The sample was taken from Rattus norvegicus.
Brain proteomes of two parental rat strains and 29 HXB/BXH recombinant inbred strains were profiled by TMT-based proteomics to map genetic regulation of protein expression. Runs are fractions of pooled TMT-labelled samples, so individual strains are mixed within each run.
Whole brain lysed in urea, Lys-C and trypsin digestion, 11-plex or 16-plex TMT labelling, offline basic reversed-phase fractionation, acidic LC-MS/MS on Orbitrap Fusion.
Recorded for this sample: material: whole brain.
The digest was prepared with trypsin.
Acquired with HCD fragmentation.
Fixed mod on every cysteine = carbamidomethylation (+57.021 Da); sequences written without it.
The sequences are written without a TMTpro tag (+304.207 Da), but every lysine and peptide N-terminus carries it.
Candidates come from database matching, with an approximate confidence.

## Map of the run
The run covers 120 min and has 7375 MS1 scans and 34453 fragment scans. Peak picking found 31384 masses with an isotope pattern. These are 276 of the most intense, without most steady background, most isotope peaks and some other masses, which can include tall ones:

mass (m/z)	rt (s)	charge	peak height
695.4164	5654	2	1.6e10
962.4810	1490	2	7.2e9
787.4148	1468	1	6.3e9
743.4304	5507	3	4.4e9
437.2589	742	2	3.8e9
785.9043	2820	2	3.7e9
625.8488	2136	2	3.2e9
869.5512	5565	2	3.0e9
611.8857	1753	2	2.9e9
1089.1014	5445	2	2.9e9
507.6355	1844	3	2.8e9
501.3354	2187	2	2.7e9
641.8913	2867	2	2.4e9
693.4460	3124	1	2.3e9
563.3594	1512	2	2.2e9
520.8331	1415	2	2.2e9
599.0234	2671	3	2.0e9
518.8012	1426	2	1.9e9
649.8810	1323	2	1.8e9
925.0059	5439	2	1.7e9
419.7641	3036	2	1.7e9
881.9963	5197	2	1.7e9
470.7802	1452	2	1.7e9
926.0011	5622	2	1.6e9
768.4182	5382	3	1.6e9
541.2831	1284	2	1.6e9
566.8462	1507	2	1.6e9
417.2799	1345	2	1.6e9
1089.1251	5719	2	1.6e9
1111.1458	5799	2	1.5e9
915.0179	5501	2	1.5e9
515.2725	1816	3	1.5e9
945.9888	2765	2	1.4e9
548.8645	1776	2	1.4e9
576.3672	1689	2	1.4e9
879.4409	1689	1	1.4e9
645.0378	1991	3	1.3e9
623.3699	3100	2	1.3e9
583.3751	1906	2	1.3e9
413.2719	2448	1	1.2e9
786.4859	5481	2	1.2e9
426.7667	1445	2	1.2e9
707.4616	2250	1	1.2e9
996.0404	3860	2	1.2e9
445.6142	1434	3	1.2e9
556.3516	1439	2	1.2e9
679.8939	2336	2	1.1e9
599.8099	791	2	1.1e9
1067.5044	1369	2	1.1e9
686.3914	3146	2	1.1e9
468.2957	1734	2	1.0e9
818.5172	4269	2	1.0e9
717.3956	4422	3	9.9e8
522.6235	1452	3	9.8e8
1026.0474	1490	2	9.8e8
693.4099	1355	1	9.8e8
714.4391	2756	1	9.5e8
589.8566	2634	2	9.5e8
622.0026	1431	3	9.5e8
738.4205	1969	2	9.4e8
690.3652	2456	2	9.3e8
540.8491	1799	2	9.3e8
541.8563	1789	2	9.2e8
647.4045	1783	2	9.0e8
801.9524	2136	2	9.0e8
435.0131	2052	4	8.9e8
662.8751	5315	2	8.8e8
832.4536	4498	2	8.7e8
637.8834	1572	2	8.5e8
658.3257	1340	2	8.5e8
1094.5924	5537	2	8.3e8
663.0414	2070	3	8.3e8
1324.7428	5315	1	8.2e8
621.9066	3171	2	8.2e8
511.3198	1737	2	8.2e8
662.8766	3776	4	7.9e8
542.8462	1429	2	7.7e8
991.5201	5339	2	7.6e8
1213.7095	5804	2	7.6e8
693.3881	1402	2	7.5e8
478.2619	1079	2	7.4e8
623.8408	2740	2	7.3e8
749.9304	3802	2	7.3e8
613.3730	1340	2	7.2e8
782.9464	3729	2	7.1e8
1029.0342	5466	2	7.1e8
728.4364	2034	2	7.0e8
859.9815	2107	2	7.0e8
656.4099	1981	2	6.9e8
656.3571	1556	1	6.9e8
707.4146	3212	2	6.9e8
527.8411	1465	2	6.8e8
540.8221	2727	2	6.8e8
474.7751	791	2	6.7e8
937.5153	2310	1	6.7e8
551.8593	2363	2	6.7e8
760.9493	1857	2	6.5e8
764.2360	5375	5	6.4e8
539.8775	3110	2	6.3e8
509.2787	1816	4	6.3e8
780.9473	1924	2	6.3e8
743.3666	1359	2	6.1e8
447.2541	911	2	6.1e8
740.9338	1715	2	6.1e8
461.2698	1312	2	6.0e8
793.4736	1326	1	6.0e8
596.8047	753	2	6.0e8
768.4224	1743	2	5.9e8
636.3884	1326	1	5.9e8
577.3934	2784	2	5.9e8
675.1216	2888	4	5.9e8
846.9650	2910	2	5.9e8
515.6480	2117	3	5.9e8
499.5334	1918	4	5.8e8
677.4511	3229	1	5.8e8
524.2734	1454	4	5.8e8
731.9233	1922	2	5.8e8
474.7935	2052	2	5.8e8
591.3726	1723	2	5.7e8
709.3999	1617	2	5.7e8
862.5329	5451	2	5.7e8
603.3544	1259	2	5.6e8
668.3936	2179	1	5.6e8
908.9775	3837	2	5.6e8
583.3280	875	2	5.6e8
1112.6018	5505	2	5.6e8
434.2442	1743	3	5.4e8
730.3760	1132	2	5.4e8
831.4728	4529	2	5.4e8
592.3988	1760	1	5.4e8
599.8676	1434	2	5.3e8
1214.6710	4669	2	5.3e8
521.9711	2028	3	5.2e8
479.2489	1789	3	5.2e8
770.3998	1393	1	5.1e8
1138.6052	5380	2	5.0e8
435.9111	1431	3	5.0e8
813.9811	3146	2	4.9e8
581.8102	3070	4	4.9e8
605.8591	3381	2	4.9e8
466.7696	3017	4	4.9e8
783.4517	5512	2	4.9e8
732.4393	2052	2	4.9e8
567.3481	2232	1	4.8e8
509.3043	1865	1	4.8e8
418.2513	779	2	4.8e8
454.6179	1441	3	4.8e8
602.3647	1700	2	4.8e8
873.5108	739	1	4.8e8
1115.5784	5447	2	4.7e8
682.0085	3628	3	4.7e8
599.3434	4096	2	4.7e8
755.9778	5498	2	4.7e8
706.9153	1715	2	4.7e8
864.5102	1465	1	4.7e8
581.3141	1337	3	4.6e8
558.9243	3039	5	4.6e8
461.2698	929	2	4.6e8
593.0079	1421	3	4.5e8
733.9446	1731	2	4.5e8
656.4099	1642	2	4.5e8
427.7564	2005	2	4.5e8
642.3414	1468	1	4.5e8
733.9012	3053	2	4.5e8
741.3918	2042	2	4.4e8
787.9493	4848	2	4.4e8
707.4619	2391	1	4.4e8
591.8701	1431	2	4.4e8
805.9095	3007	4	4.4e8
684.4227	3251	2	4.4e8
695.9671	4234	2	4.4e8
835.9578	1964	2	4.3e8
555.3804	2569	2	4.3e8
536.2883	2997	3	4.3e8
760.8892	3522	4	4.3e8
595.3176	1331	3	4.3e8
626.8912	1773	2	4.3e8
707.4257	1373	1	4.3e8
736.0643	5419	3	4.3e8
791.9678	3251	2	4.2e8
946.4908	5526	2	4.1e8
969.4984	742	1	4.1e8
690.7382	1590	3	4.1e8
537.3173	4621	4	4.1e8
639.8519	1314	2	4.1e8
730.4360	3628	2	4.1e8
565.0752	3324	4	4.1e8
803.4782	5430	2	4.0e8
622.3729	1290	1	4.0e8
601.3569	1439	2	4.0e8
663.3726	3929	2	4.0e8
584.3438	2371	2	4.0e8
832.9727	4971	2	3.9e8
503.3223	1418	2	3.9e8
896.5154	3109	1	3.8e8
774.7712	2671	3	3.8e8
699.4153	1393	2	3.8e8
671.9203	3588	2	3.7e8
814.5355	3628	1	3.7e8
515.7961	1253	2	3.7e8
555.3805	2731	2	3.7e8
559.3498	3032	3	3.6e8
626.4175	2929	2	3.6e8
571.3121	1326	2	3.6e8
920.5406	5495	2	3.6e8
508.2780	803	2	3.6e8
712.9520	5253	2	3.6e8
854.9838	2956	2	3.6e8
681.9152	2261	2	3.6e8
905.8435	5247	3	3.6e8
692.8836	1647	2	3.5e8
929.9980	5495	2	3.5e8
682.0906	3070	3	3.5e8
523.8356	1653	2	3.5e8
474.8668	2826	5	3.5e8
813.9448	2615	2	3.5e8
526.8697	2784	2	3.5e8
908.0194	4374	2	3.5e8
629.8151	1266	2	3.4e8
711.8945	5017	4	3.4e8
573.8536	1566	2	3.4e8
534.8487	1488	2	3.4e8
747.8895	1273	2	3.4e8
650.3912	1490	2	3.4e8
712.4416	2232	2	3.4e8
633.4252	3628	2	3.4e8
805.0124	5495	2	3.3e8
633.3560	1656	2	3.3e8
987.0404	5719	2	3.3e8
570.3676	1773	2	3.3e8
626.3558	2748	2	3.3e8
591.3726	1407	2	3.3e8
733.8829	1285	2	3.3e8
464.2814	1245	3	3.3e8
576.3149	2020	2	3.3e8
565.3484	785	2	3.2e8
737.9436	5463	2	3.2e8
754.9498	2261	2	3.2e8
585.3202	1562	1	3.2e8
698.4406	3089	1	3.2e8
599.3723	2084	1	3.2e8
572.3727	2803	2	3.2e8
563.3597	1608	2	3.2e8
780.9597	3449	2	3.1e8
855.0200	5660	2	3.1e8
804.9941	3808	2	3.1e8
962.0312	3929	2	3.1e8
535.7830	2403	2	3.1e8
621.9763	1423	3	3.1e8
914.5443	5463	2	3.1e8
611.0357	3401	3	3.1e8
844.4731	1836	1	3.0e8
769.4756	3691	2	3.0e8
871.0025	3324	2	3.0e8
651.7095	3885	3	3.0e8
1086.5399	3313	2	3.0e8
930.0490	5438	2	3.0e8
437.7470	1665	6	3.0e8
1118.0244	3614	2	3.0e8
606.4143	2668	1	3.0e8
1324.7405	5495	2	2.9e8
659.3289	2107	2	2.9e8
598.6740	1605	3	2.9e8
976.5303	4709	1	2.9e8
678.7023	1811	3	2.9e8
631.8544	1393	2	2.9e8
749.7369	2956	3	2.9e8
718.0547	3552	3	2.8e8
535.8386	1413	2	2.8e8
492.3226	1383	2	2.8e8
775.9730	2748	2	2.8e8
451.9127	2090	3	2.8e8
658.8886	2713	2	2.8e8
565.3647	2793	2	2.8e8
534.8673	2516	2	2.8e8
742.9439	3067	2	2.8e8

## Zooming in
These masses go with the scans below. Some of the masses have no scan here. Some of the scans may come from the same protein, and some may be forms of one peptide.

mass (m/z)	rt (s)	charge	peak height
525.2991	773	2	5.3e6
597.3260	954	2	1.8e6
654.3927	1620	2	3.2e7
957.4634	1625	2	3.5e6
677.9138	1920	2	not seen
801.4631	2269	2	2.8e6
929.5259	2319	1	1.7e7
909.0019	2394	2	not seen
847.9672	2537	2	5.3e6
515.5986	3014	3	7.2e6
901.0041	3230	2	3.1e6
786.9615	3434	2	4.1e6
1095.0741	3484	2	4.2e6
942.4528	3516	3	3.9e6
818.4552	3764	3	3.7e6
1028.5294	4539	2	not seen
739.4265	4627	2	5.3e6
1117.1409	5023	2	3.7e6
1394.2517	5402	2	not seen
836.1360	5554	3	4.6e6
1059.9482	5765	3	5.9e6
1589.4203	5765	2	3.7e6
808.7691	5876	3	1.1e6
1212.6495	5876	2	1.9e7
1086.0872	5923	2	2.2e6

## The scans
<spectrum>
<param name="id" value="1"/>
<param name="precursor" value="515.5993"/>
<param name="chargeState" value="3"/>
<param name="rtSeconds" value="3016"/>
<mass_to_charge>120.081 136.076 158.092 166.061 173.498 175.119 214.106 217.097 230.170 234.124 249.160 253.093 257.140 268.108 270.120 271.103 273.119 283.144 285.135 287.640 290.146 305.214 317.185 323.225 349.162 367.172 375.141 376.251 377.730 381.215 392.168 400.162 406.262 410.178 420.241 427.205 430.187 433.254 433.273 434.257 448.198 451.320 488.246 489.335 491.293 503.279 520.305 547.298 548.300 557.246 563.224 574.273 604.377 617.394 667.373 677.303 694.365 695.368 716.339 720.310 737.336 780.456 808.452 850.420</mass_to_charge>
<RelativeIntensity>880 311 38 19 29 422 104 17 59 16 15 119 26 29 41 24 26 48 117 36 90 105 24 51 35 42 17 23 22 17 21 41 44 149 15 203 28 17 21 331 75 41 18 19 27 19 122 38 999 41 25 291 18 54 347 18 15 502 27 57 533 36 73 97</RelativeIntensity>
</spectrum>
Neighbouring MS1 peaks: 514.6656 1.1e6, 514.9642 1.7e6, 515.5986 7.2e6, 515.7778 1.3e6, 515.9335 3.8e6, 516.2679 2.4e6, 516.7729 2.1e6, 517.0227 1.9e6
Putative IDs: {"ENFIYFHDR": 0.99}
Identified fragments:
immonium F: 120.08
immonium Y: 136.08
y1-NH3: 158.09
y1: 175.12
y3²⁺: 214.11
internal HD: 253.09
internal FH-CO: 257.14
y2-NH3: 273.12
internal FH: 285.14
y4²⁺: 287.64
y2: 290.15
tag ion: 305.21
internal FHD: 400.16
a1: 406.26
y3-NH3: 410.18
y3: 427.21
b1: 434.26
internal YFH: 448.20
a2: 520.31
b2: 548.30
y4-NH3: 557.25
internal YFHD: 563.22
y4: 574.27
a3: 667.37
b3: 695.37
y5-NH3: 720.31
y5: 737.34
a4: 780.46
b4: 808.45
y6: 850.42

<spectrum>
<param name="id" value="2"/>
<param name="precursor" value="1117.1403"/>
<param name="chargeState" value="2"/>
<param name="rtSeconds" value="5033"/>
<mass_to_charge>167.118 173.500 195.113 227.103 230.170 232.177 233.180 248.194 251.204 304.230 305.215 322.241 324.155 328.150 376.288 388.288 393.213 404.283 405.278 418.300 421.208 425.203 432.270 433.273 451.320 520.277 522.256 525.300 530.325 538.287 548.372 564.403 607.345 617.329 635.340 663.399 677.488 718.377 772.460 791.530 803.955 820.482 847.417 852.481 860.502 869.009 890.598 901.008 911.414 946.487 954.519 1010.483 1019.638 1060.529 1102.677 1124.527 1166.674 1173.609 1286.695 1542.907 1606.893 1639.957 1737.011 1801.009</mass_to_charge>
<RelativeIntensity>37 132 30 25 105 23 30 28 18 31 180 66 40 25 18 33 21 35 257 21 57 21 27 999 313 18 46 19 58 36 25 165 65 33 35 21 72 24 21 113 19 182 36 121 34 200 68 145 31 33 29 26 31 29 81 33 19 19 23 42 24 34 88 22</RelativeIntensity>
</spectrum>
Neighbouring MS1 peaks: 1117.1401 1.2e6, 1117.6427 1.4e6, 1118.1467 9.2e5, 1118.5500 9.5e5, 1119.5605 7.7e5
Putative IDs: {"QPPPETIM(+15.99)EVNLLK": 0.99}
Identified fragments:
internal PP-CO: 167.12
internal PP: 195.11
internal PE: 227.10
tag ion: 305.22
internal PPE: 324.16
internal PET: 328.15
a1: 405.28
internal PPPE: 421.21
internal PPET: 425.20
b1: 433.27
y1: 451.32
internal PPPET: 522.26
b2: 530.33
internal PPETI: 538.29
y2: 564.40
internal PPPETI: 635.34
y3: 677.49
y4: 791.53
y11²⁺: 803.96
y12-CH4SO²⁺: 820.48
y12²⁺: 852.48
y13-CH4SO²⁺: 869.01
y5: 890.60
y13²⁺: 901.01
b6: 954.52
y6: 1019.64
y7-CH4SO: 1102.68
y7: 1166.67
y11-CH4SO: 1542.91
y11: 1606.89
y12-CH4SO: 1639.96
y13-CH4SO: 1737.01
y13: 1801.01

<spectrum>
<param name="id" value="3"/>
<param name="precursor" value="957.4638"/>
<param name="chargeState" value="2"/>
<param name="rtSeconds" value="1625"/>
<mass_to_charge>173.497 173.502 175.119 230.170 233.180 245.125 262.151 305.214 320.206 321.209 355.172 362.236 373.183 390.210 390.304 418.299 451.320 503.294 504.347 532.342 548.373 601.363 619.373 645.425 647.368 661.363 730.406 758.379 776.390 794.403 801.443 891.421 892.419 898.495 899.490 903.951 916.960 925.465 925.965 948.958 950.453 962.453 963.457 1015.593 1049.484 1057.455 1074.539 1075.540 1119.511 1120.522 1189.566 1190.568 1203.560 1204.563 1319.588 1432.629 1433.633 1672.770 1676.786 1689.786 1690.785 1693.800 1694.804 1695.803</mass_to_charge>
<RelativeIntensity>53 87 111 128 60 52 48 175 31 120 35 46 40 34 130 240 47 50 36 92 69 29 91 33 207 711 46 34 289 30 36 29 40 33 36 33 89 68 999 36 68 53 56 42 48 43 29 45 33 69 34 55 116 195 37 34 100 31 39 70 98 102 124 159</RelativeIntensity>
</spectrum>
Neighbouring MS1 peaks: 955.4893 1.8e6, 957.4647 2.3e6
Putative IDs: {"LNDM(+15.99)ASADDGTLQSR": 0.99}
Identified fragments:
y1: 175.12
y2-NH3: 245.13
y2: 262.15
tag ion: 305.21
y3-NH3: 373.18
y3: 390.21
a1: 390.30
b1: 418.30
y4: 503.29
a2: 504.35
b2: 532.34
a3: 619.37
b3: 647.37
y6: 661.36
b4-CH4SO: 730.41
y7-H2O: 758.38
y7: 776.39
b4: 794.40
b5-CH4SO: 801.44
y8: 891.42
precursor-CH4SO²⁺: 925.47
precursor-NH3²⁺: 948.96
y9: 962.45
y9 isotope: 963.46
y10: 1049.48
b8-CH4SO: 1074.54
y11: 1120.52
b9-CH4SO: 1189.57
y12-CH4SO: 1203.56
y14-CH4SO: 1432.63

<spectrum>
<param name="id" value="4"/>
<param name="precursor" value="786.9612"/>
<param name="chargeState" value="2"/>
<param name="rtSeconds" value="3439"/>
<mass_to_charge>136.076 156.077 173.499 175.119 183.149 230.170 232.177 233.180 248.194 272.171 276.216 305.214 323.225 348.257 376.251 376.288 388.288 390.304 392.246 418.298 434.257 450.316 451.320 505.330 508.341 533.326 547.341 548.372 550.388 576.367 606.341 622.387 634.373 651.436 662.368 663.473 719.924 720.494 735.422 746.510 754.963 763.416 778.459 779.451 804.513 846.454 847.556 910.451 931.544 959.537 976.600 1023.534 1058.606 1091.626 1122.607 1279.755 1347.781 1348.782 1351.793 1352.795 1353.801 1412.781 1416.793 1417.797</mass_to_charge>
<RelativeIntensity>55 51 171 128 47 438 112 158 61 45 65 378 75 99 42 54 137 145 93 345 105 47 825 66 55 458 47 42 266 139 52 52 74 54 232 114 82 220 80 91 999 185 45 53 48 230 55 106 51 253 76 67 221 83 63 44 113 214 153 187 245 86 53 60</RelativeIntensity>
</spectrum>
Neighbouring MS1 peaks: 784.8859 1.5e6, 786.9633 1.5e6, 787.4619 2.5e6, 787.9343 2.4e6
Putative IDs: {"LDETM(+15.99)LVK": 0.99}
Identified fragments:
tag ion: 305.21
a1: 390.30
b1: 418.30
y1: 451.32
a2: 505.33
b2: 533.33
y2: 550.39
a3: 634.37
b3: 662.37
y3: 663.47
a4: 735.42
y4-CH4SO: 746.51
precursor-CH4SO²⁺: 754.96
b4: 763.42
b5-CH4SO: 846.45
y5-CH4SO: 847.56
b5: 910.45
b6-CH4SO: 959.54
y6-CH4SO: 976.60
b6: 1023.53
b7-CH4SO: 1058.61
y7-CH4SO: 1091.63
b7: 1122.61

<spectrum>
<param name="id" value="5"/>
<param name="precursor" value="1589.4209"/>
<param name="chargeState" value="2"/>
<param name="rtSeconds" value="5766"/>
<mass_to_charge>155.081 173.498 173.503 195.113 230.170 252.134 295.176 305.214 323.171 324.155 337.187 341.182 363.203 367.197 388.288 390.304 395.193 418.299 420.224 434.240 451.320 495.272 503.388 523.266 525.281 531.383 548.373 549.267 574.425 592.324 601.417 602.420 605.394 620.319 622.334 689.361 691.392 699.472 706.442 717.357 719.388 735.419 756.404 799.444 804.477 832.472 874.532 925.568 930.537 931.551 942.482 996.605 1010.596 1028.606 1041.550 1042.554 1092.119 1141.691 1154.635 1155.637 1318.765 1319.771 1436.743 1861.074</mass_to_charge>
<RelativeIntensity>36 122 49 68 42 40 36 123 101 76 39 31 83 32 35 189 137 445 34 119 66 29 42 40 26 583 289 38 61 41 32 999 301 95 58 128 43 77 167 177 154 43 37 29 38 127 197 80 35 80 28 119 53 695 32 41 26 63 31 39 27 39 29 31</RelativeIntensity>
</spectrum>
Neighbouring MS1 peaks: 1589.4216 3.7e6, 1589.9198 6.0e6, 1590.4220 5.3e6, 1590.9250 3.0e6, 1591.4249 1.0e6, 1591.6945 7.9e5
Putative IDs: {"LLAPPEAPGPAPPPAAWVIPGPATGPK": 0.99}
Identified fragments:
internal PG: 155.08
internal PP: 195.11
internal PGP: 252.13
tag ion: 305.21
internal APGP: 323.17
internal PPE: 324.16
internal PPAA: 337.19
internal PAPP: 363.20
a1: 390.30
internal APPE: 395.19
b1: 418.30
internal PGPAP: 420.22
internal PPPAA: 434.24
y1: 451.32
a2: 503.39
internal PPAAW: 523.27
internal PAAWV: 525.28
b2: 531.38
y2: 548.37
internal PPEAPG: 549.27
a3: 574.43
b3: 602.42
y3: 605.39
internal PPPAAW: 620.32
internal PPAAWV: 622.33
b4: 699.47
y4: 706.44
y6: 874.53
b6: 925.57
y16²⁺: 930.54
y7: 931.55
b7: 996.61
y8-H2O: 1010.60
y8: 1028.61
y9: 1141.69
b11: 1318.77
b11 isotope: 1319.77

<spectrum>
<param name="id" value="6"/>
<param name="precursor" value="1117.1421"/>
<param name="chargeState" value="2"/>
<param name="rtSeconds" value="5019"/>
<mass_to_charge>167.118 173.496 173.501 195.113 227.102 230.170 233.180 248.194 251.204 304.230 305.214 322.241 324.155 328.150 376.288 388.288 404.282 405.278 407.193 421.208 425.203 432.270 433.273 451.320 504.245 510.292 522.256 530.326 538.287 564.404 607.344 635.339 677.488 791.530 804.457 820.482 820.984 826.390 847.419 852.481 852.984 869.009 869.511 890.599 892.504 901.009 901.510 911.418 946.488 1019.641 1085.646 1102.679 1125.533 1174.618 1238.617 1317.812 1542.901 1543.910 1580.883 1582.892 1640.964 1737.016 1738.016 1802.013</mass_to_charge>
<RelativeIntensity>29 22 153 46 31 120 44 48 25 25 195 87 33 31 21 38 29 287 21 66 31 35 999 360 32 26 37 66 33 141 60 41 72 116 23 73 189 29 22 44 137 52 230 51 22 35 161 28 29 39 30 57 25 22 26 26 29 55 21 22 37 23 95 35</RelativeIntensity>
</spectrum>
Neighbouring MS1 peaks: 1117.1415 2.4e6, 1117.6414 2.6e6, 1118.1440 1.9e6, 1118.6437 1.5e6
The same precursor as scan 2 and at about the same time. Shared peaks include that scan's y1, y2, y3, y4, y5, y6, y12²⁺ and y13²⁺.
Putative IDs: {"QPPPETIM(+15.99)EVNLLK": 0.99}
Identified fragments:
internal PP-CO: 167.12
internal PP: 195.11
internal PE: 227.10
tag ion: 305.21
internal PPE: 324.16
internal PET: 328.15
a1: 405.28
internal PPPE: 421.21
internal PPET: 425.20
b1: 433.27
y1: 451.32
internal PPPET: 522.26
b2: 530.33
internal PPETI: 538.29
y2: 564.40
internal PPPETI: 635.34
y3: 677.49
y4: 791.53
y12-CH4SO²⁺: 820.48
y12²⁺: 852.48
y13-CH4SO²⁺: 869.01
y5: 890.60
y13²⁺: 901.01
y6: 1019.64
y7-CH4SO: 1102.68
y11-CH4SO: 1542.90
y13-CH4SO: 1737.02

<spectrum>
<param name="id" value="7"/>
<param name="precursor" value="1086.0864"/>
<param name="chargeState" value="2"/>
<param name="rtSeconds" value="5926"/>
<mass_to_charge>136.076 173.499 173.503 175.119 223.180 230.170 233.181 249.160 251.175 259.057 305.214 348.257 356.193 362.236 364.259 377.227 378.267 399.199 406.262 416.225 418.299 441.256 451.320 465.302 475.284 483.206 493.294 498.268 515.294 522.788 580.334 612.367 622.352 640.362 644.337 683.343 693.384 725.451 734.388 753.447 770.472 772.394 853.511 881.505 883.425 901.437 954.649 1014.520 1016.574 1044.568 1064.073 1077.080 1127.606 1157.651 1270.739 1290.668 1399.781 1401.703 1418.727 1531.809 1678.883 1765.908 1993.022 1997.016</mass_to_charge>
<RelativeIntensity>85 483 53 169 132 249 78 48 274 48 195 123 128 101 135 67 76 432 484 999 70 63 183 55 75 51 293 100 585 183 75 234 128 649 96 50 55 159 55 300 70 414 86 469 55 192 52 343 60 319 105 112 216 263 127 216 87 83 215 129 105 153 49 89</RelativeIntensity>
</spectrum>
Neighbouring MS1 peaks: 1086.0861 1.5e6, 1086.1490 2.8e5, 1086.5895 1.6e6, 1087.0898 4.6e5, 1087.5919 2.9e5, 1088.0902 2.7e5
Putative IDs: {"TSFIQYLLEQEVPGSR": 0.99}
Identified fragments:
immonium Y: 136.08
y1: 175.12
tag ion: 305.21
a1: 378.27
y4-NH3: 399.20
b1: 406.26
y4: 416.23
a2: 465.30
b2-H2O: 475.28
b2: 493.29
y5-NH3: 498.27
y5: 515.29
a3: 612.37
b3-H2O: 622.35
b3: 640.36
y6: 644.34
a4: 725.45
b4: 753.45
y7: 772.39
a5: 853.51
b5: 881.51
y8-H2O: 883.43
y8: 901.44
y9: 1014.52
a6: 1016.57
b6: 1044.57
precursor-H2O²⁺: 1077.08
y10: 1127.61
b7: 1157.65
b8: 1270.74
y11: 1290.67
b9: 1399.78
y12-NH3: 1401.70
y12: 1418.73
y13: 1531.81
y14: 1678.88
y15: 1765.91

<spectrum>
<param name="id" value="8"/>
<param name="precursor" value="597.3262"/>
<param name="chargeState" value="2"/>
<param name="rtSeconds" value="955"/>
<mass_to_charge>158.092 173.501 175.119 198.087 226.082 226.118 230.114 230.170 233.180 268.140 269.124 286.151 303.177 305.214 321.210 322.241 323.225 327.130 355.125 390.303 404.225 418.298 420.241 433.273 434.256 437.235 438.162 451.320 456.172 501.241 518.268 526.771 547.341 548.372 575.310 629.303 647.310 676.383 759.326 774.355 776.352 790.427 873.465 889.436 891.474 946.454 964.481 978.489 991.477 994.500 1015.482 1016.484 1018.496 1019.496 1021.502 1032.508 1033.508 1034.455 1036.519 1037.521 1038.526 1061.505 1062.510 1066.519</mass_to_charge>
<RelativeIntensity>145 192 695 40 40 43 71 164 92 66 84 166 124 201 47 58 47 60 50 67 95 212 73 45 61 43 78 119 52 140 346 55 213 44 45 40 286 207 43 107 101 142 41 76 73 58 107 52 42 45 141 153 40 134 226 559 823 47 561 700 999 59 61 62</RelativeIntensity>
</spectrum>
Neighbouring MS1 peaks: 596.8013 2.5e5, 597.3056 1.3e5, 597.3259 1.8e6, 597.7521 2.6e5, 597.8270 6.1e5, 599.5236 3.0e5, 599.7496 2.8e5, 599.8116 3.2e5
Putative IDs: {"LEENTQR": 0.95}
Identified fragments:
y1-NH3: 158.09
y1: 175.12
y2-NH3: 286.15
y2: 303.18
tag ion: 305.21
a1: 390.30
y3: 404.23
b1: 418.30
y4-NH3: 501.24
y4: 518.27
b2: 547.34
y5-H2O: 629.30
y5: 647.31
b3: 676.38
y6-NH3: 759.33
y6: 776.35
b4: 790.43
b5-H2O: 873.47
b5: 891.47

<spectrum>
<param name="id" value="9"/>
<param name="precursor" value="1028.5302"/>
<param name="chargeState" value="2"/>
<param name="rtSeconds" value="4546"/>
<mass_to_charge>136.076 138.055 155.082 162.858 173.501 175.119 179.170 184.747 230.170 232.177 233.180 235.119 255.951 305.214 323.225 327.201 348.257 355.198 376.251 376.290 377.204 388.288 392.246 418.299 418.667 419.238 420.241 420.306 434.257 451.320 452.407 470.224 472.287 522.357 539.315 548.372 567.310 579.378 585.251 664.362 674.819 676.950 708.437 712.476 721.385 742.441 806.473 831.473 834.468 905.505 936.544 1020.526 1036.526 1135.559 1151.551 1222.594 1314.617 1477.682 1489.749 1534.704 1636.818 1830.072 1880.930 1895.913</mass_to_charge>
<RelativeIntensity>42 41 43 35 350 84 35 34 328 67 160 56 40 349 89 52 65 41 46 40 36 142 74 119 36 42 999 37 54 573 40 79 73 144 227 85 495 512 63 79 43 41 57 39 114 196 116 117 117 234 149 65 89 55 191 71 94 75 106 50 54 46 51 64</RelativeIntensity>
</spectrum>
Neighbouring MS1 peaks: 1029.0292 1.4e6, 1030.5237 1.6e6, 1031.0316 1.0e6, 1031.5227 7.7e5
Putative IDs: {"DFPGLSDDYYGAK": 0.99}
Identified fragments:
immonium Y: 136.08
internal PG: 155.08
tag ion: 305.21
internal PGLS: 355.20
a1: 392.25
b1: 420.24
y1: 451.32
internal PGLSD: 470.22
y2: 522.36
a2: 539.32
b2: 567.31
y3: 579.38
internal PGLSDD: 585.25
b3: 664.36
b4: 721.39
y4: 742.44
a5: 806.47
b5: 834.47
y5: 905.51
y6: 1020.53
b7: 1036.53
y7: 1135.56
b8: 1151.55
y8: 1222.59
b9: 1314.62
b10: 1477.68
y11: 1489.75
b11: 1534.70
y12: 1636.82

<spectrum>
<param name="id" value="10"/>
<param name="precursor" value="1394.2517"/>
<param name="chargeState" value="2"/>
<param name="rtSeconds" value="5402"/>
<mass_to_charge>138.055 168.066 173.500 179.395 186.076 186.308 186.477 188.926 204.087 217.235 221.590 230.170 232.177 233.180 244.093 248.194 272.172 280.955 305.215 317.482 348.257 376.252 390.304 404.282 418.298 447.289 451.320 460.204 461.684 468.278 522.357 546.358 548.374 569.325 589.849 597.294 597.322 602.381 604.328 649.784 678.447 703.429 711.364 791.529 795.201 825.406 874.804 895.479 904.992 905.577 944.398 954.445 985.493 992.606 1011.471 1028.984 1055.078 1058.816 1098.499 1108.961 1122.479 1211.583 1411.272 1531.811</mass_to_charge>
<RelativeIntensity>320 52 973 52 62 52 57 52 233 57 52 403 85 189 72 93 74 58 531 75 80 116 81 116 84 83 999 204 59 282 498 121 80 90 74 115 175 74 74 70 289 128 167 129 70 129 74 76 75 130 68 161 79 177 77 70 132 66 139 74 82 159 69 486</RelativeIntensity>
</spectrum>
Putative IDs: {"YENNEGSLAETVAISNLGVAK": 0.99}
Identified fragments:
tag ion: 305.22
y1: 451.32
b1: 468.28
y2: 522.36
a2: 569.33
b2: 597.32
y4: 678.45
b3: 711.36
y5: 791.53
b4: 825.41
y6: 905.58
b5: 954.45
y7: 992.61
b6: 1011.47
b7: 1098.50
b8: 1211.58

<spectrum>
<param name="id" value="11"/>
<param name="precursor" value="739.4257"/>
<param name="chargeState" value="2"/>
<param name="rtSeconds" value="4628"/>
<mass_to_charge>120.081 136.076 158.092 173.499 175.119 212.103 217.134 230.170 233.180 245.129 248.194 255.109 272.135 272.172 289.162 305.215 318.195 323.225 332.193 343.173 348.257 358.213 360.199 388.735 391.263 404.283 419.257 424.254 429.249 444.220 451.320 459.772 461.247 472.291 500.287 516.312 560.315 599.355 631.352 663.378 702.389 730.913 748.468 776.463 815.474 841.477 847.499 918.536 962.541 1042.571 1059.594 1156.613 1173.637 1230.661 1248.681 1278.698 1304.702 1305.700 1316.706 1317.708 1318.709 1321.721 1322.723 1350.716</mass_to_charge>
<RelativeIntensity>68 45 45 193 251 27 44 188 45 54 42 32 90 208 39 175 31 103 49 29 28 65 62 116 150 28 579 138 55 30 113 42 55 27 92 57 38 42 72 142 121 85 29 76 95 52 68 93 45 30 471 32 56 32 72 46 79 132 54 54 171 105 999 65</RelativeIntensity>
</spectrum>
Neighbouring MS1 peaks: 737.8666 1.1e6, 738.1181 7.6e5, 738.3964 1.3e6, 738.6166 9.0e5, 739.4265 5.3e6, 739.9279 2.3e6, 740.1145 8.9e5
Putative IDs: {"NPFLAAVTANR": 0.99}
Identified fragments:
immonium F: 120.08
y1-NH3: 158.09
y1: 175.12
internal PF-CO: 217.13
internal PF: 245.13
y2-NH3: 272.14
y2: 289.16
tag ion: 305.22
y3-NH3: 343.17
internal PFL: 358.21
y3: 360.20
a1: 391.26
b1: 419.26
internal PFLA: 429.25
y4-NH3: 444.22
y4: 461.25
internal PFLAA: 500.29
b2: 516.31
y5: 560.32
internal PFLAAV: 599.36
y6: 631.35
b3: 663.38
y7: 702.39
precursor-NH3²⁺: 730.91
a4: 748.47
b4: 776.46
y8: 815.47
b5: 847.50
b6: 918.54
y9: 962.54
y10-NH3: 1042.57
y10: 1059.59

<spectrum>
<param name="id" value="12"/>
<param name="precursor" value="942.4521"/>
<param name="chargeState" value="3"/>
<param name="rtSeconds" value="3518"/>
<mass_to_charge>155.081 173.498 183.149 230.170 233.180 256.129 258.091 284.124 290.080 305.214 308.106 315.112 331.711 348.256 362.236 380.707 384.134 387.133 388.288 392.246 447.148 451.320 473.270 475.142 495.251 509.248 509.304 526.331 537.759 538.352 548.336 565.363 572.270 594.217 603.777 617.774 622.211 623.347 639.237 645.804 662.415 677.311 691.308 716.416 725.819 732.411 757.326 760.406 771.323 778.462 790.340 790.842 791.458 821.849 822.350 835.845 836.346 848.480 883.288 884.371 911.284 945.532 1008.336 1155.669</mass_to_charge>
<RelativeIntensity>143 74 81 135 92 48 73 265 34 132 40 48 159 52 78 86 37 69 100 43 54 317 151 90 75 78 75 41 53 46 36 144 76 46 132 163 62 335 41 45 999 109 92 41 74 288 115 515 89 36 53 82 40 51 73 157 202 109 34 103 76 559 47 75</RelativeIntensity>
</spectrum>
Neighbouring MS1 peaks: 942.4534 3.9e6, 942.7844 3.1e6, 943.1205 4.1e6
Putative IDs: {"GFNHPCGCFCEPLPGEPNK": 0.99}
Identified fragments:
internal PG: 155.08
internal PC: 258.09
internal PGE: 284.12
internal CE: 290.08
tag ion: 305.21
internal CF: 308.11
internal PCG: 315.11
y3²⁺: 331.71
b1: 362.24
b4²⁺: 380.71
internal CEP: 387.13
y1: 451.32
y6²⁺: 473.27
internal PCGC: 475.14
b6²⁺: 509.25
b2: 509.30
b7²⁺: 537.76
y2-NH3: 548.34
y2: 565.36
b8²⁺: 617.77
internal PCGCF: 622.21
b3: 623.35
y3: 662.42
b9²⁺: 691.31
a4: 732.41
b4: 760.41
b10²⁺: 771.32
y4: 791.46
b11²⁺: 835.85
b11²⁺ isotope: 836.35
y5: 848.48
b12²⁺: 884.37
y6: 945.53
y8: 1155.67

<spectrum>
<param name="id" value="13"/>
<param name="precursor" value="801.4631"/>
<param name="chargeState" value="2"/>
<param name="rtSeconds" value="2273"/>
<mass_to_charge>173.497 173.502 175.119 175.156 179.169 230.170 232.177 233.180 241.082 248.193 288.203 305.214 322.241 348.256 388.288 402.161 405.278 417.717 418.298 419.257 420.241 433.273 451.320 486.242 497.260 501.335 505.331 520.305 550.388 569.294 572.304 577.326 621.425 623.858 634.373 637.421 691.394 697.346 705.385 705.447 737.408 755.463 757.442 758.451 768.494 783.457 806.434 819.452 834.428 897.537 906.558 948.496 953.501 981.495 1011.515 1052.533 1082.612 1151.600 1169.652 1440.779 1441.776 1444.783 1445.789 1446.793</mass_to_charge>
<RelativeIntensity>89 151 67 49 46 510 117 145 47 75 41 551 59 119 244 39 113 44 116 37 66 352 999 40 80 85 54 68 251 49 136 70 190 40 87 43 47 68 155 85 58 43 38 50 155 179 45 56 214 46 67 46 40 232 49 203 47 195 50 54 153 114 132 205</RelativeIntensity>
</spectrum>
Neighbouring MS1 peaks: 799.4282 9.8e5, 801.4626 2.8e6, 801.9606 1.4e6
Putative IDs: {"QSGQEFAVK": 0.99}
Identified fragments:
tag ion: 305.21
internal SGQE: 402.16
a1: 405.28
b1: 433.27
y1: 451.32
b2: 520.31
y2: 550.39
b3: 577.33
y3: 621.43
b4: 705.39
y4: 768.49
a5: 806.43
b5: 834.43
y5: 897.54
a6: 953.50
b6: 981.50
b7: 1052.53
y7: 1082.61
b8: 1151.60
y8: 1169.65

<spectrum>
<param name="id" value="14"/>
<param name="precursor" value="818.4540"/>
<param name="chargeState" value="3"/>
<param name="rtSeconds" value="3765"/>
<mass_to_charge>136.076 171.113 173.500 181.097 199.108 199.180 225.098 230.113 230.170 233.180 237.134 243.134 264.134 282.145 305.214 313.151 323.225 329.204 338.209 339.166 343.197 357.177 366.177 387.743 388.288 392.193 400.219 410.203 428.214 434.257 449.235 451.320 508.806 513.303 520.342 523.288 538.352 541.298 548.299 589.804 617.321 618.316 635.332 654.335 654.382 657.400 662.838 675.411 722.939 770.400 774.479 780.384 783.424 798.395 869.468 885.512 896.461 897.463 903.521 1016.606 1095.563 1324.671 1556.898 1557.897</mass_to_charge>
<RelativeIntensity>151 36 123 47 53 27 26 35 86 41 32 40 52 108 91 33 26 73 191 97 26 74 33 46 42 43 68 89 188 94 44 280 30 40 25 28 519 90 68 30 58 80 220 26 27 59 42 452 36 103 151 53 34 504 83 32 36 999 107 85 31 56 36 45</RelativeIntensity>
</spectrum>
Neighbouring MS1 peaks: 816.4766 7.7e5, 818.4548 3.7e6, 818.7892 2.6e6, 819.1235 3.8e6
Putative IDs: {"ENSYVPTTGAIIEVHSK": 0.99}
Identified fragments:
immonium Y: 136.08
internal PT-CO: 171.11
internal PT-H2O: 181.10
internal PT: 199.11
internal HS: 225.10
internal TGA: 230.11
internal VH: 237.13
internal IE: 243.13
tag ion: 305.21
y3-H2O²⁺: 329.20
y3²⁺: 338.21
internal TGAI: 343.20
internal PTTG: 357.18
internal EVH: 366.18
y4²⁺: 387.74
internal PTTGA: 428.21
b1: 434.26
y1: 451.32
y6²⁺: 508.81
y2-H2O: 520.34
y2: 538.35
internal PTTGAI: 541.30
b2: 548.30
b3-H2O: 617.32
b3: 635.33
y3-H2O: 657.40
y3: 675.41
a4: 770.40
y4: 774.48
b4-H2O: 780.38
b4: 798.40
a5: 869.47
y5-H2O: 885.51
b5: 897.46
y5: 903.52
y6: 1016.61
b7: 1095.56
b10: 1324.67
y12: 1556.90
y12 isotope: 1557.90

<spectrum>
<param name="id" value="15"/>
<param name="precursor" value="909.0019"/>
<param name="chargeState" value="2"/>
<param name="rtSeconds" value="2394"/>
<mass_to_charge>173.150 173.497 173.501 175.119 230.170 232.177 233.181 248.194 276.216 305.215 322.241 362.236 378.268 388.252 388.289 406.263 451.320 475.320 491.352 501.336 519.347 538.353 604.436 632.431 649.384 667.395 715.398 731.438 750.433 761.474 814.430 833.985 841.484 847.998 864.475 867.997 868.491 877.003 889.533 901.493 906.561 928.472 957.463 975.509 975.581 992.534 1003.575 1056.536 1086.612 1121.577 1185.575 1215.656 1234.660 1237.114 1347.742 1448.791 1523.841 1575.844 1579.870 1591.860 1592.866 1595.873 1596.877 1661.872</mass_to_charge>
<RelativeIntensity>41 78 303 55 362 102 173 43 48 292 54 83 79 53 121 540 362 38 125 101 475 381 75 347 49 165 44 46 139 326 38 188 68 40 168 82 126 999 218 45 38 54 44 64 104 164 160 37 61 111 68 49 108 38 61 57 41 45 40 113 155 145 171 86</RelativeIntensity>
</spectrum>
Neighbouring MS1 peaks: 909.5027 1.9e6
Putative IDs: {"TLLEQNM(+15.99)ESK": 0.99}
Identified fragments:
tag ion: 305.22
a1: 378.27
b1: 406.26
y1: 451.32
a2: 491.35
b2-H2O: 501.34
b2: 519.35
y2: 538.35
a3: 604.44
b3: 632.43
y3-H2O: 649.38
y3: 667.40
y4-CH4SO: 750.43
b4: 761.47
y4: 814.43
y5-CH4SO: 864.48
precursor-CH4SO²⁺: 877.00
b5: 889.53
y5: 928.47
a6: 975.58
y6-CH4SO: 992.53
b6: 1003.58
y6: 1056.54
b7-CH4SO: 1086.61
y7-CH4SO: 1121.58
y7: 1185.58
b8-CH4SO: 1215.66
y8-CH4SO: 1234.66
y9-CH4SO: 1347.74

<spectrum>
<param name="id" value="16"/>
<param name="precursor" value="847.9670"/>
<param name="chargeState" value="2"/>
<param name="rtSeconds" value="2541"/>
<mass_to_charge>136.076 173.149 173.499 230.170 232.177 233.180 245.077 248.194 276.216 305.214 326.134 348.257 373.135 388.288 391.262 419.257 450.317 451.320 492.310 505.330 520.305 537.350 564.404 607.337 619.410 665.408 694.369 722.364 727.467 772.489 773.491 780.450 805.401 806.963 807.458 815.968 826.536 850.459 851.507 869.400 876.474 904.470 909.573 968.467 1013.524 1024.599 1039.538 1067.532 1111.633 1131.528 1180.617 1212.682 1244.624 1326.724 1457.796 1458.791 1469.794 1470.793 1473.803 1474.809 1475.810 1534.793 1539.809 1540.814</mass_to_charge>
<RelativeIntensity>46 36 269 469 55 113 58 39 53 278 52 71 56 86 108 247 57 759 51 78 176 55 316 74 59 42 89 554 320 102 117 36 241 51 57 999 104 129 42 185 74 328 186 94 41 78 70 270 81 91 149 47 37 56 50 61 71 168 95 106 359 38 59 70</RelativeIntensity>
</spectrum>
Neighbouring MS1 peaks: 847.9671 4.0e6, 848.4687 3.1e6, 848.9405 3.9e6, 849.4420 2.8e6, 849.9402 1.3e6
Putative IDs: {"NTSDM(+15.99)VYLK": 0.99}
Identified fragments:
immonium Y: 136.08
tag ion: 305.21
a1: 391.26
b1: 419.26
y1: 451.32
a2: 492.31
b2: 520.31
y2: 564.40
b3: 607.34
a4: 694.37
b4: 722.36
y3: 727.47
b5-CH4SO: 805.40
precursor-CH4SO²⁺: 815.97
y4: 826.54
b5: 869.40
b6-CH4SO: 904.47
y5-CH4SO: 909.57
b6: 968.47
y6-CH4SO: 1024.60
b7-CH4SO: 1067.53
y7-CH4SO: 1111.63
b7: 1131.53
b8-CH4SO: 1180.62
y8-CH4SO: 1212.68
b8: 1244.62

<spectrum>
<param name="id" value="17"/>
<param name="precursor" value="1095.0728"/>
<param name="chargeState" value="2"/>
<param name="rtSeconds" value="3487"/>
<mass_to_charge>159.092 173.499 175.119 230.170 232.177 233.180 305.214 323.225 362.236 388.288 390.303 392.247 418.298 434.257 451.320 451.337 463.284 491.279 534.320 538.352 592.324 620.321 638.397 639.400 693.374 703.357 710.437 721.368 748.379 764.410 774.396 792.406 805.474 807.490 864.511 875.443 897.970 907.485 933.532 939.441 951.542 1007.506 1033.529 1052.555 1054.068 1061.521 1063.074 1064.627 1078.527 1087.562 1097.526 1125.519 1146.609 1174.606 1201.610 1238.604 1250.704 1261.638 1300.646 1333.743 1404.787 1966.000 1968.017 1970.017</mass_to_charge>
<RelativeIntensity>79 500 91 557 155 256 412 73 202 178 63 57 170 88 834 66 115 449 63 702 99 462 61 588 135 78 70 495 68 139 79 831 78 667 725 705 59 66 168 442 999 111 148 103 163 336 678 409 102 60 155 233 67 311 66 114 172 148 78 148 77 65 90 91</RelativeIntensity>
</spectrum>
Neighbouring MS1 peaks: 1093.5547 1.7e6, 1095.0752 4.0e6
Putative IDs: {"GEETAM(+15.99)WISGPATSK": 0.99}
Identified fragments:
immonium W: 159.09
tag ion: 305.21
b1: 362.24
y1: 451.32
a2: 463.28
b2: 491.28
y2: 538.35
a3: 592.32
b3: 620.32
y3: 639.40
a4: 693.37
b4-H2O: 703.36
y4: 710.44
b4: 721.37
a5: 764.41
b5-H2O: 774.40
b5: 792.41
y5: 807.49
y6: 864.51
b6-CH4SO: 875.44
y7-H2O: 933.53
b6: 939.44
y7: 951.54
b7-CH4SO: 1061.52
precursor-CH4SO²⁺: 1063.07
y8: 1064.63
a7: 1097.53
b7: 1125.52
b8-CH4SO: 1174.61
b8: 1238.60
y9: 1250.70
b9-CH4SO: 1261.64
y10-CH4SO: 1333.74
y11-CH4SO: 1404.79

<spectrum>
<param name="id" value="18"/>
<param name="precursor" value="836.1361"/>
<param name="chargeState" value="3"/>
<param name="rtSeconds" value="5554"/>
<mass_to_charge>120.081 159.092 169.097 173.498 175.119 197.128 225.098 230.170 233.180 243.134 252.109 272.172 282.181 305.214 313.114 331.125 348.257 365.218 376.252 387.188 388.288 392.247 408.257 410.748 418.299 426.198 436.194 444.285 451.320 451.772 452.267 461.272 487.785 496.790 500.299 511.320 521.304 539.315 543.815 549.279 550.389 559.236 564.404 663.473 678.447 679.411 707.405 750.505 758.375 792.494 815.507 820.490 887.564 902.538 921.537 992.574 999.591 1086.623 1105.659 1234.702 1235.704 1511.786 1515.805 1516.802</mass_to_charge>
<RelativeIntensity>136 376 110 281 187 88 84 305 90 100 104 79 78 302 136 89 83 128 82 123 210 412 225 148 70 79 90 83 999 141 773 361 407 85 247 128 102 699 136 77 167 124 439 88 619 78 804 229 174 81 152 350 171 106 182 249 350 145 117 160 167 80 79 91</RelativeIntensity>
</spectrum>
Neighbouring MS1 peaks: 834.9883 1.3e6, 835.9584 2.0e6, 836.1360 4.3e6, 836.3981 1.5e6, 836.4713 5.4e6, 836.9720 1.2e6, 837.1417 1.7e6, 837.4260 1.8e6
Putative IDs: {"SFPAITALEWSPSHNLK": 0.99}
Identified fragments:
immonium F: 120.08
immonium W: 159.09
internal PA: 169.10
internal SH: 225.10
internal LE: 243.13
internal HN: 252.11
internal PAI: 282.18
tag ion: 305.21
b1: 392.25
y4²⁺: 408.26
internal PSHN: 436.19
y1: 451.32
y5²⁺: 451.77
y6²⁺: 500.30
a2: 511.32
b2-H2O: 521.30
b2: 539.32
y7²⁺: 543.82
internal PSHNL: 549.28
y2: 564.40
y3: 678.45
a4: 679.41
b4: 707.41
a5: 792.49
y4: 815.51
b5: 820.49
y5: 902.54
b6: 921.54
b7: 992.57
y6: 999.59
y7: 1086.62
b8: 1105.66
b9: 1234.70
b9 isotope: 1235.70

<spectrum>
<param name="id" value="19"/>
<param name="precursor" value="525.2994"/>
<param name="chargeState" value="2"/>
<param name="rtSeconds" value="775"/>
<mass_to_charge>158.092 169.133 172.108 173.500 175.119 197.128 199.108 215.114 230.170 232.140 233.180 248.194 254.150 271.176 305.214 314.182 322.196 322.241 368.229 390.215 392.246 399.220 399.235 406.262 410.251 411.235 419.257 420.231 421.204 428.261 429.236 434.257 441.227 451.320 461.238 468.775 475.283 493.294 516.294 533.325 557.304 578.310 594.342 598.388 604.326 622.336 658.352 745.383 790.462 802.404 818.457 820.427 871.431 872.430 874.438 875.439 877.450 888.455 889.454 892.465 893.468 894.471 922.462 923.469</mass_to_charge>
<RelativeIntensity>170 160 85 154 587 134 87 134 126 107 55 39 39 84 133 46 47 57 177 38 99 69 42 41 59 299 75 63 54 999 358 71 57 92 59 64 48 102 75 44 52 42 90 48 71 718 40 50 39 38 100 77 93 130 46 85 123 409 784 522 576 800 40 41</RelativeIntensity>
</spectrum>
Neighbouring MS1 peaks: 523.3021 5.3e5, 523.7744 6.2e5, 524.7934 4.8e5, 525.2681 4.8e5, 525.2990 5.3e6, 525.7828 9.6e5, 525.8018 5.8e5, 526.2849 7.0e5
Putative IDs: {"STEPVGR": 0.95}
Identified fragments:
y1-NH3: 158.09
y1: 175.12
y2-NH3: 215.11
y2: 232.14
internal PVG: 254.15
tag ion: 305.21
y3-NH3: 314.18
b1: 392.25
y4-H2O: 410.25
y4-NH3: 411.24
y4: 428.26
b2-H2O: 475.28
b2: 493.29
precursor-H2O²⁺: 516.29
y5: 557.30
a3: 594.34
b3-H2O: 604.33
b3: 622.34
y6: 658.35
a5: 790.46
b5: 818.46

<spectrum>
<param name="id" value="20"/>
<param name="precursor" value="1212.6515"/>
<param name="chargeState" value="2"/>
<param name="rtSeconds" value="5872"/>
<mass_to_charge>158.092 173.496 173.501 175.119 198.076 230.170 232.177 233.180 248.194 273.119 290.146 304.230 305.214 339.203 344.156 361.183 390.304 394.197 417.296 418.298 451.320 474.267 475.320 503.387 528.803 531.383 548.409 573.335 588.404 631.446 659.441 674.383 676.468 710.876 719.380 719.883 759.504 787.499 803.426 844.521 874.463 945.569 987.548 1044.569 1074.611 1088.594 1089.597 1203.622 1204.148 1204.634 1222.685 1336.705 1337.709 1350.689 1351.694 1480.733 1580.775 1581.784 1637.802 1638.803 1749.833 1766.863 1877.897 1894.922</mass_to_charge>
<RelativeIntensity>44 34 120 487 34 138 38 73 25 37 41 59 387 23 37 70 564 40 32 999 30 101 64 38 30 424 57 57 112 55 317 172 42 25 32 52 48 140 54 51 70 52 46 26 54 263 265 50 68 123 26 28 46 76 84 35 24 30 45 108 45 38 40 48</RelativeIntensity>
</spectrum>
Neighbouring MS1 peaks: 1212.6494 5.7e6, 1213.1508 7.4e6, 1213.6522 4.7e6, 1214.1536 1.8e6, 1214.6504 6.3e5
Putative IDs: {"ILQQGTEFDTLAETVLADR": 0.99}
Identified fragments:
y1-NH3: 158.09
y1: 175.12
y2-NH3: 273.12
y2: 290.15
tag ion: 305.21
y3-NH3: 344.16
y3: 361.18
a1: 390.30
b1: 418.30
y4: 474.27
a2: 503.39
b2: 531.38
y5: 573.34
a3: 631.45
b3: 659.44
y6: 674.38
a4: 759.50
b4: 787.50
y7: 803.43
b5: 844.52
y8: 874.46
b6: 945.57
y9: 987.55
b7: 1074.61
y10: 1088.59
y10 isotope: 1089.60
y11: 1203.62
precursor-NH3²⁺: 1204.15
b9: 1336.71
y12: 1350.69
y12 isotope: 1351.69
y14: 1580.78
y14 isotope: 1581.78
y15: 1637.80

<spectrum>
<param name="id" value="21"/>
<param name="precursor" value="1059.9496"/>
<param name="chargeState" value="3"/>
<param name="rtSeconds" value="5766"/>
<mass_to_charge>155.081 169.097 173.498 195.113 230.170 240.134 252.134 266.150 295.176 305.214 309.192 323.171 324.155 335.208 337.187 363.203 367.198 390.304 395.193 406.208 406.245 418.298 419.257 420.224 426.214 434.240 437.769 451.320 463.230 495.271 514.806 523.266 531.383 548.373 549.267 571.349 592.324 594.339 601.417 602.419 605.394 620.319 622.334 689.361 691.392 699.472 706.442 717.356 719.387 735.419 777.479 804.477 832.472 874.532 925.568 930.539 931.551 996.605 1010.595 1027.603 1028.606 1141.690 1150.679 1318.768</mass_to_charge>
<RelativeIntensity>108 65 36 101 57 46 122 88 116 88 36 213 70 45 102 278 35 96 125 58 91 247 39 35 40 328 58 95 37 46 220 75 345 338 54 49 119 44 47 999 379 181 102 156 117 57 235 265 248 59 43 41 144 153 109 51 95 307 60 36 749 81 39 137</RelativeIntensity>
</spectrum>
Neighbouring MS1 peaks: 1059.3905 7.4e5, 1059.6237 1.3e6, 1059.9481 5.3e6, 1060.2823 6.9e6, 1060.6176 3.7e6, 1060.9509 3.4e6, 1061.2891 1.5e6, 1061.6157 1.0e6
Same neutral mass as scan 5, in a different charge state and at about the same time. Shared peaks include scan 5's y2, y3, y4, y6, y7, y8, y9 and y16²⁺.
Putative IDs: {"LLAPPEAPGPAPPPAAWVIPGPATGPK": 0.99}
Identified fragments:
internal PG: 155.08
internal AP: 169.10
internal PP: 195.11
internal PAA: 240.13
internal PGP: 252.13
internal APP: 266.15
tag ion: 305.21
internal APGP: 323.17
internal PPE: 324.16
internal PPAA: 337.19
internal PAPP: 363.20
a1: 390.30
internal APPE: 395.19
b1: 418.30
internal PGPAP: 420.22
internal PAAW: 426.21
internal PPPAA: 434.24
y6²⁺: 437.77
y1: 451.32
y8²⁺: 514.81
internal PPAAW: 523.27
b2: 531.38
y2: 548.37
internal PPEAPG: 549.27
y9²⁺: 571.35
b3: 602.42
y3: 605.39
internal PPPAAW: 620.32
internal PPAAWV: 622.33
b4: 699.47
y4: 706.44
y5: 777.48
y6: 874.53
b6: 925.57
y16²⁺: 930.54
y7: 931.55
b7: 996.61
y8-H2O: 1010.60
y8: 1028.61
y9: 1141.69
b9: 1150.68
b11: 1318.77

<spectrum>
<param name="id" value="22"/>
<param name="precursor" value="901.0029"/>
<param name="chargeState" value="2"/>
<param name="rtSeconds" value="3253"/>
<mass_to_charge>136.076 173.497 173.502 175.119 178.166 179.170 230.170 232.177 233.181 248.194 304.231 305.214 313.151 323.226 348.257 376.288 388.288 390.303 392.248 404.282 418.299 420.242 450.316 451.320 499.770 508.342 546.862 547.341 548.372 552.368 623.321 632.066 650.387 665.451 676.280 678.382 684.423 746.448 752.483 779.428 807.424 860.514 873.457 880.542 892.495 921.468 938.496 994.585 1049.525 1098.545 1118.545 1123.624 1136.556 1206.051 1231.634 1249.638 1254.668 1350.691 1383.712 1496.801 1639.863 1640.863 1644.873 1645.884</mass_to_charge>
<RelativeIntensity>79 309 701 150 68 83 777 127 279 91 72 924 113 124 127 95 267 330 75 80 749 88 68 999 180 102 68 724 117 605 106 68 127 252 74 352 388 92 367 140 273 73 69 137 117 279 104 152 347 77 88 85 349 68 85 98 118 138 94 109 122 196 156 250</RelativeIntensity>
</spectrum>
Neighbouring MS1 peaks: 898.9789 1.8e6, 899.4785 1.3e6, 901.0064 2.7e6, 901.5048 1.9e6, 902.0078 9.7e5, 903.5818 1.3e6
Putative IDs: {"LEMENQSLTK": 0.99}
Identified fragments:
tag ion: 305.21
a1: 390.30
b1: 418.30
y1: 451.32
b2: 547.34
y2: 552.37
a3: 650.39
y3: 665.45
b3: 678.38
y4: 752.48
a4: 779.43
b4: 807.42
y5: 880.54
precursor-NH3²⁺: 892.50
b5: 921.47
y6: 994.59
b6: 1049.53
b7-H2O: 1118.55
y7: 1123.62
b7: 1136.56
b8-H2O: 1231.63
b8: 1249.64
y8: 1254.67
b9: 1350.69
y9: 1383.71

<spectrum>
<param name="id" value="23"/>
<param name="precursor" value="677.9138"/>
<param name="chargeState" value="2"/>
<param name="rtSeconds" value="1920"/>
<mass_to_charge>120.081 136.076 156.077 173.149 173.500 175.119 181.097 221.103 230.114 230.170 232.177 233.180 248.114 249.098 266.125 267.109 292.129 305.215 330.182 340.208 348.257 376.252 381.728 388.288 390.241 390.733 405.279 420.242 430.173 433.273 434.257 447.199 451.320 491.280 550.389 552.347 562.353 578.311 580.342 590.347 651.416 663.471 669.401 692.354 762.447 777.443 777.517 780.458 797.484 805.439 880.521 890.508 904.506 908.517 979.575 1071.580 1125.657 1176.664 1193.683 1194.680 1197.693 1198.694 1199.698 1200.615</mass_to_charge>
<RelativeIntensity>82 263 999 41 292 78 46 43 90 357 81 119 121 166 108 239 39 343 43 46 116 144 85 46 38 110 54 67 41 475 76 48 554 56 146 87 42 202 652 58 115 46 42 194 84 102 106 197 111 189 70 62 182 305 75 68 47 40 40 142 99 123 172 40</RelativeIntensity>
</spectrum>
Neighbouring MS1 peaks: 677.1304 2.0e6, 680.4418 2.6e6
Putative IDs: {"ASDNLVK": 0.98}
Identified fragments:
tag ion: 305.22
a1: 348.26
b1: 376.25
y1: 451.32
y2: 550.39
b3: 578.31
y3: 663.47
precursor-NH3²⁺: 669.40
b4: 692.35
a5: 777.44
y4: 777.52
b5: 805.44
b6: 904.51
y6: 979.58

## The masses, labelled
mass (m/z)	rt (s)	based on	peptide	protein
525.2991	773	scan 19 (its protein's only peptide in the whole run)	STEPVGR	Xk (rests on one peptide)
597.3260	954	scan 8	LEENTQR	Rps6ka4
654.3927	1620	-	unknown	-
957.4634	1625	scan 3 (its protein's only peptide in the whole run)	LNDM(+15.99)ASADDGTLQSR	Ranbp3 (rests on one peptide)
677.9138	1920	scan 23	ASDNLVK	Tln1
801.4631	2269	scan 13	QSGQEFAVK	Rps6ka4
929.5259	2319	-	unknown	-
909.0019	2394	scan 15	TLLEQNM(+15.99)ESK	Ccdc88a
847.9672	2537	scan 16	NTSDM(+15.99)VYLK	Dlg3
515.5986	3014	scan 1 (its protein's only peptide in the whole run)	ENFIYFHDR	Slc27a2 (rests on one peptide)
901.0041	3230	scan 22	LEMENQSLTK	Ccdc88a
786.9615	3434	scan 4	LDETM(+15.99)LVK	Nf1
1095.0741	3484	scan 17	GEETAM(+15.99)WISGPATSK	Pde10a
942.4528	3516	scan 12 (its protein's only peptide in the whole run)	GFNHPCGCFCEPLPGEPNK	Stard5 (rests on one peptide)
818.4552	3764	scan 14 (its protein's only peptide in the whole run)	ENSYVPTTGAIIEVHSK	Bscl2 (rests on one peptide)
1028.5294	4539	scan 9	DFPGLSDDYYGAK	Dlg3
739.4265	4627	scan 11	NPFLAAVTANR	Por
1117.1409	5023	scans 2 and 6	QPPPETIM(+15.99)EVNLLK	Dlg3
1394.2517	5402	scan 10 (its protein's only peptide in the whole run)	YENNEGSLAETVAISNLGVAK	Igf2r (rests on one peptide)
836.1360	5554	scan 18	SFPAITALEWSPSHNLK	Wdr11
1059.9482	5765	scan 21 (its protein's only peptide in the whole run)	LLAPPEAPGPAPPPAAWVIPGPATGPK	Camsap3 (rests on one peptide)
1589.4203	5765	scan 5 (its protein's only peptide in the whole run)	LLAPPEAPGPAPPPAAWVIPGPATGPK	Camsap3 (rests on one peptide)
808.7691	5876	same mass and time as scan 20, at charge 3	ILQQGTEFDTLAETVLADR	Nf1
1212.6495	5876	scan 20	ILQQGTEFDTLAETVLADR	Nf1
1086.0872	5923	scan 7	TSFIQYLLEQEVPGSR	Ehd2

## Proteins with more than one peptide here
- Scans 2, 6, 9 and 16: 3 peptides of Disks large homolog 3 (Dlg3, Q62936). These scans cover residues 236-249, 318-326 and 610-622 of its 849 residues.
- Scans 4 and 20: 2 peptides of Neurofibromin (Nf1, P97526). These scans cover residues 104-111 and 1188-1206 of its 2820 residues.
- Scans 8 and 13: 2 peptides of Ribosomal protein S6 kinase (Rps6ka4, D3ZSB7). These scans cover residues 432-440 and 446-452 of its 773 residues.
- Scans 15 and 22: 2 peptides of Coiled coil domain containing 88A (Ccdc88a, A0ABK0LW68). These scans cover residues 465-474 and 1340-1349 of its 2016 residues.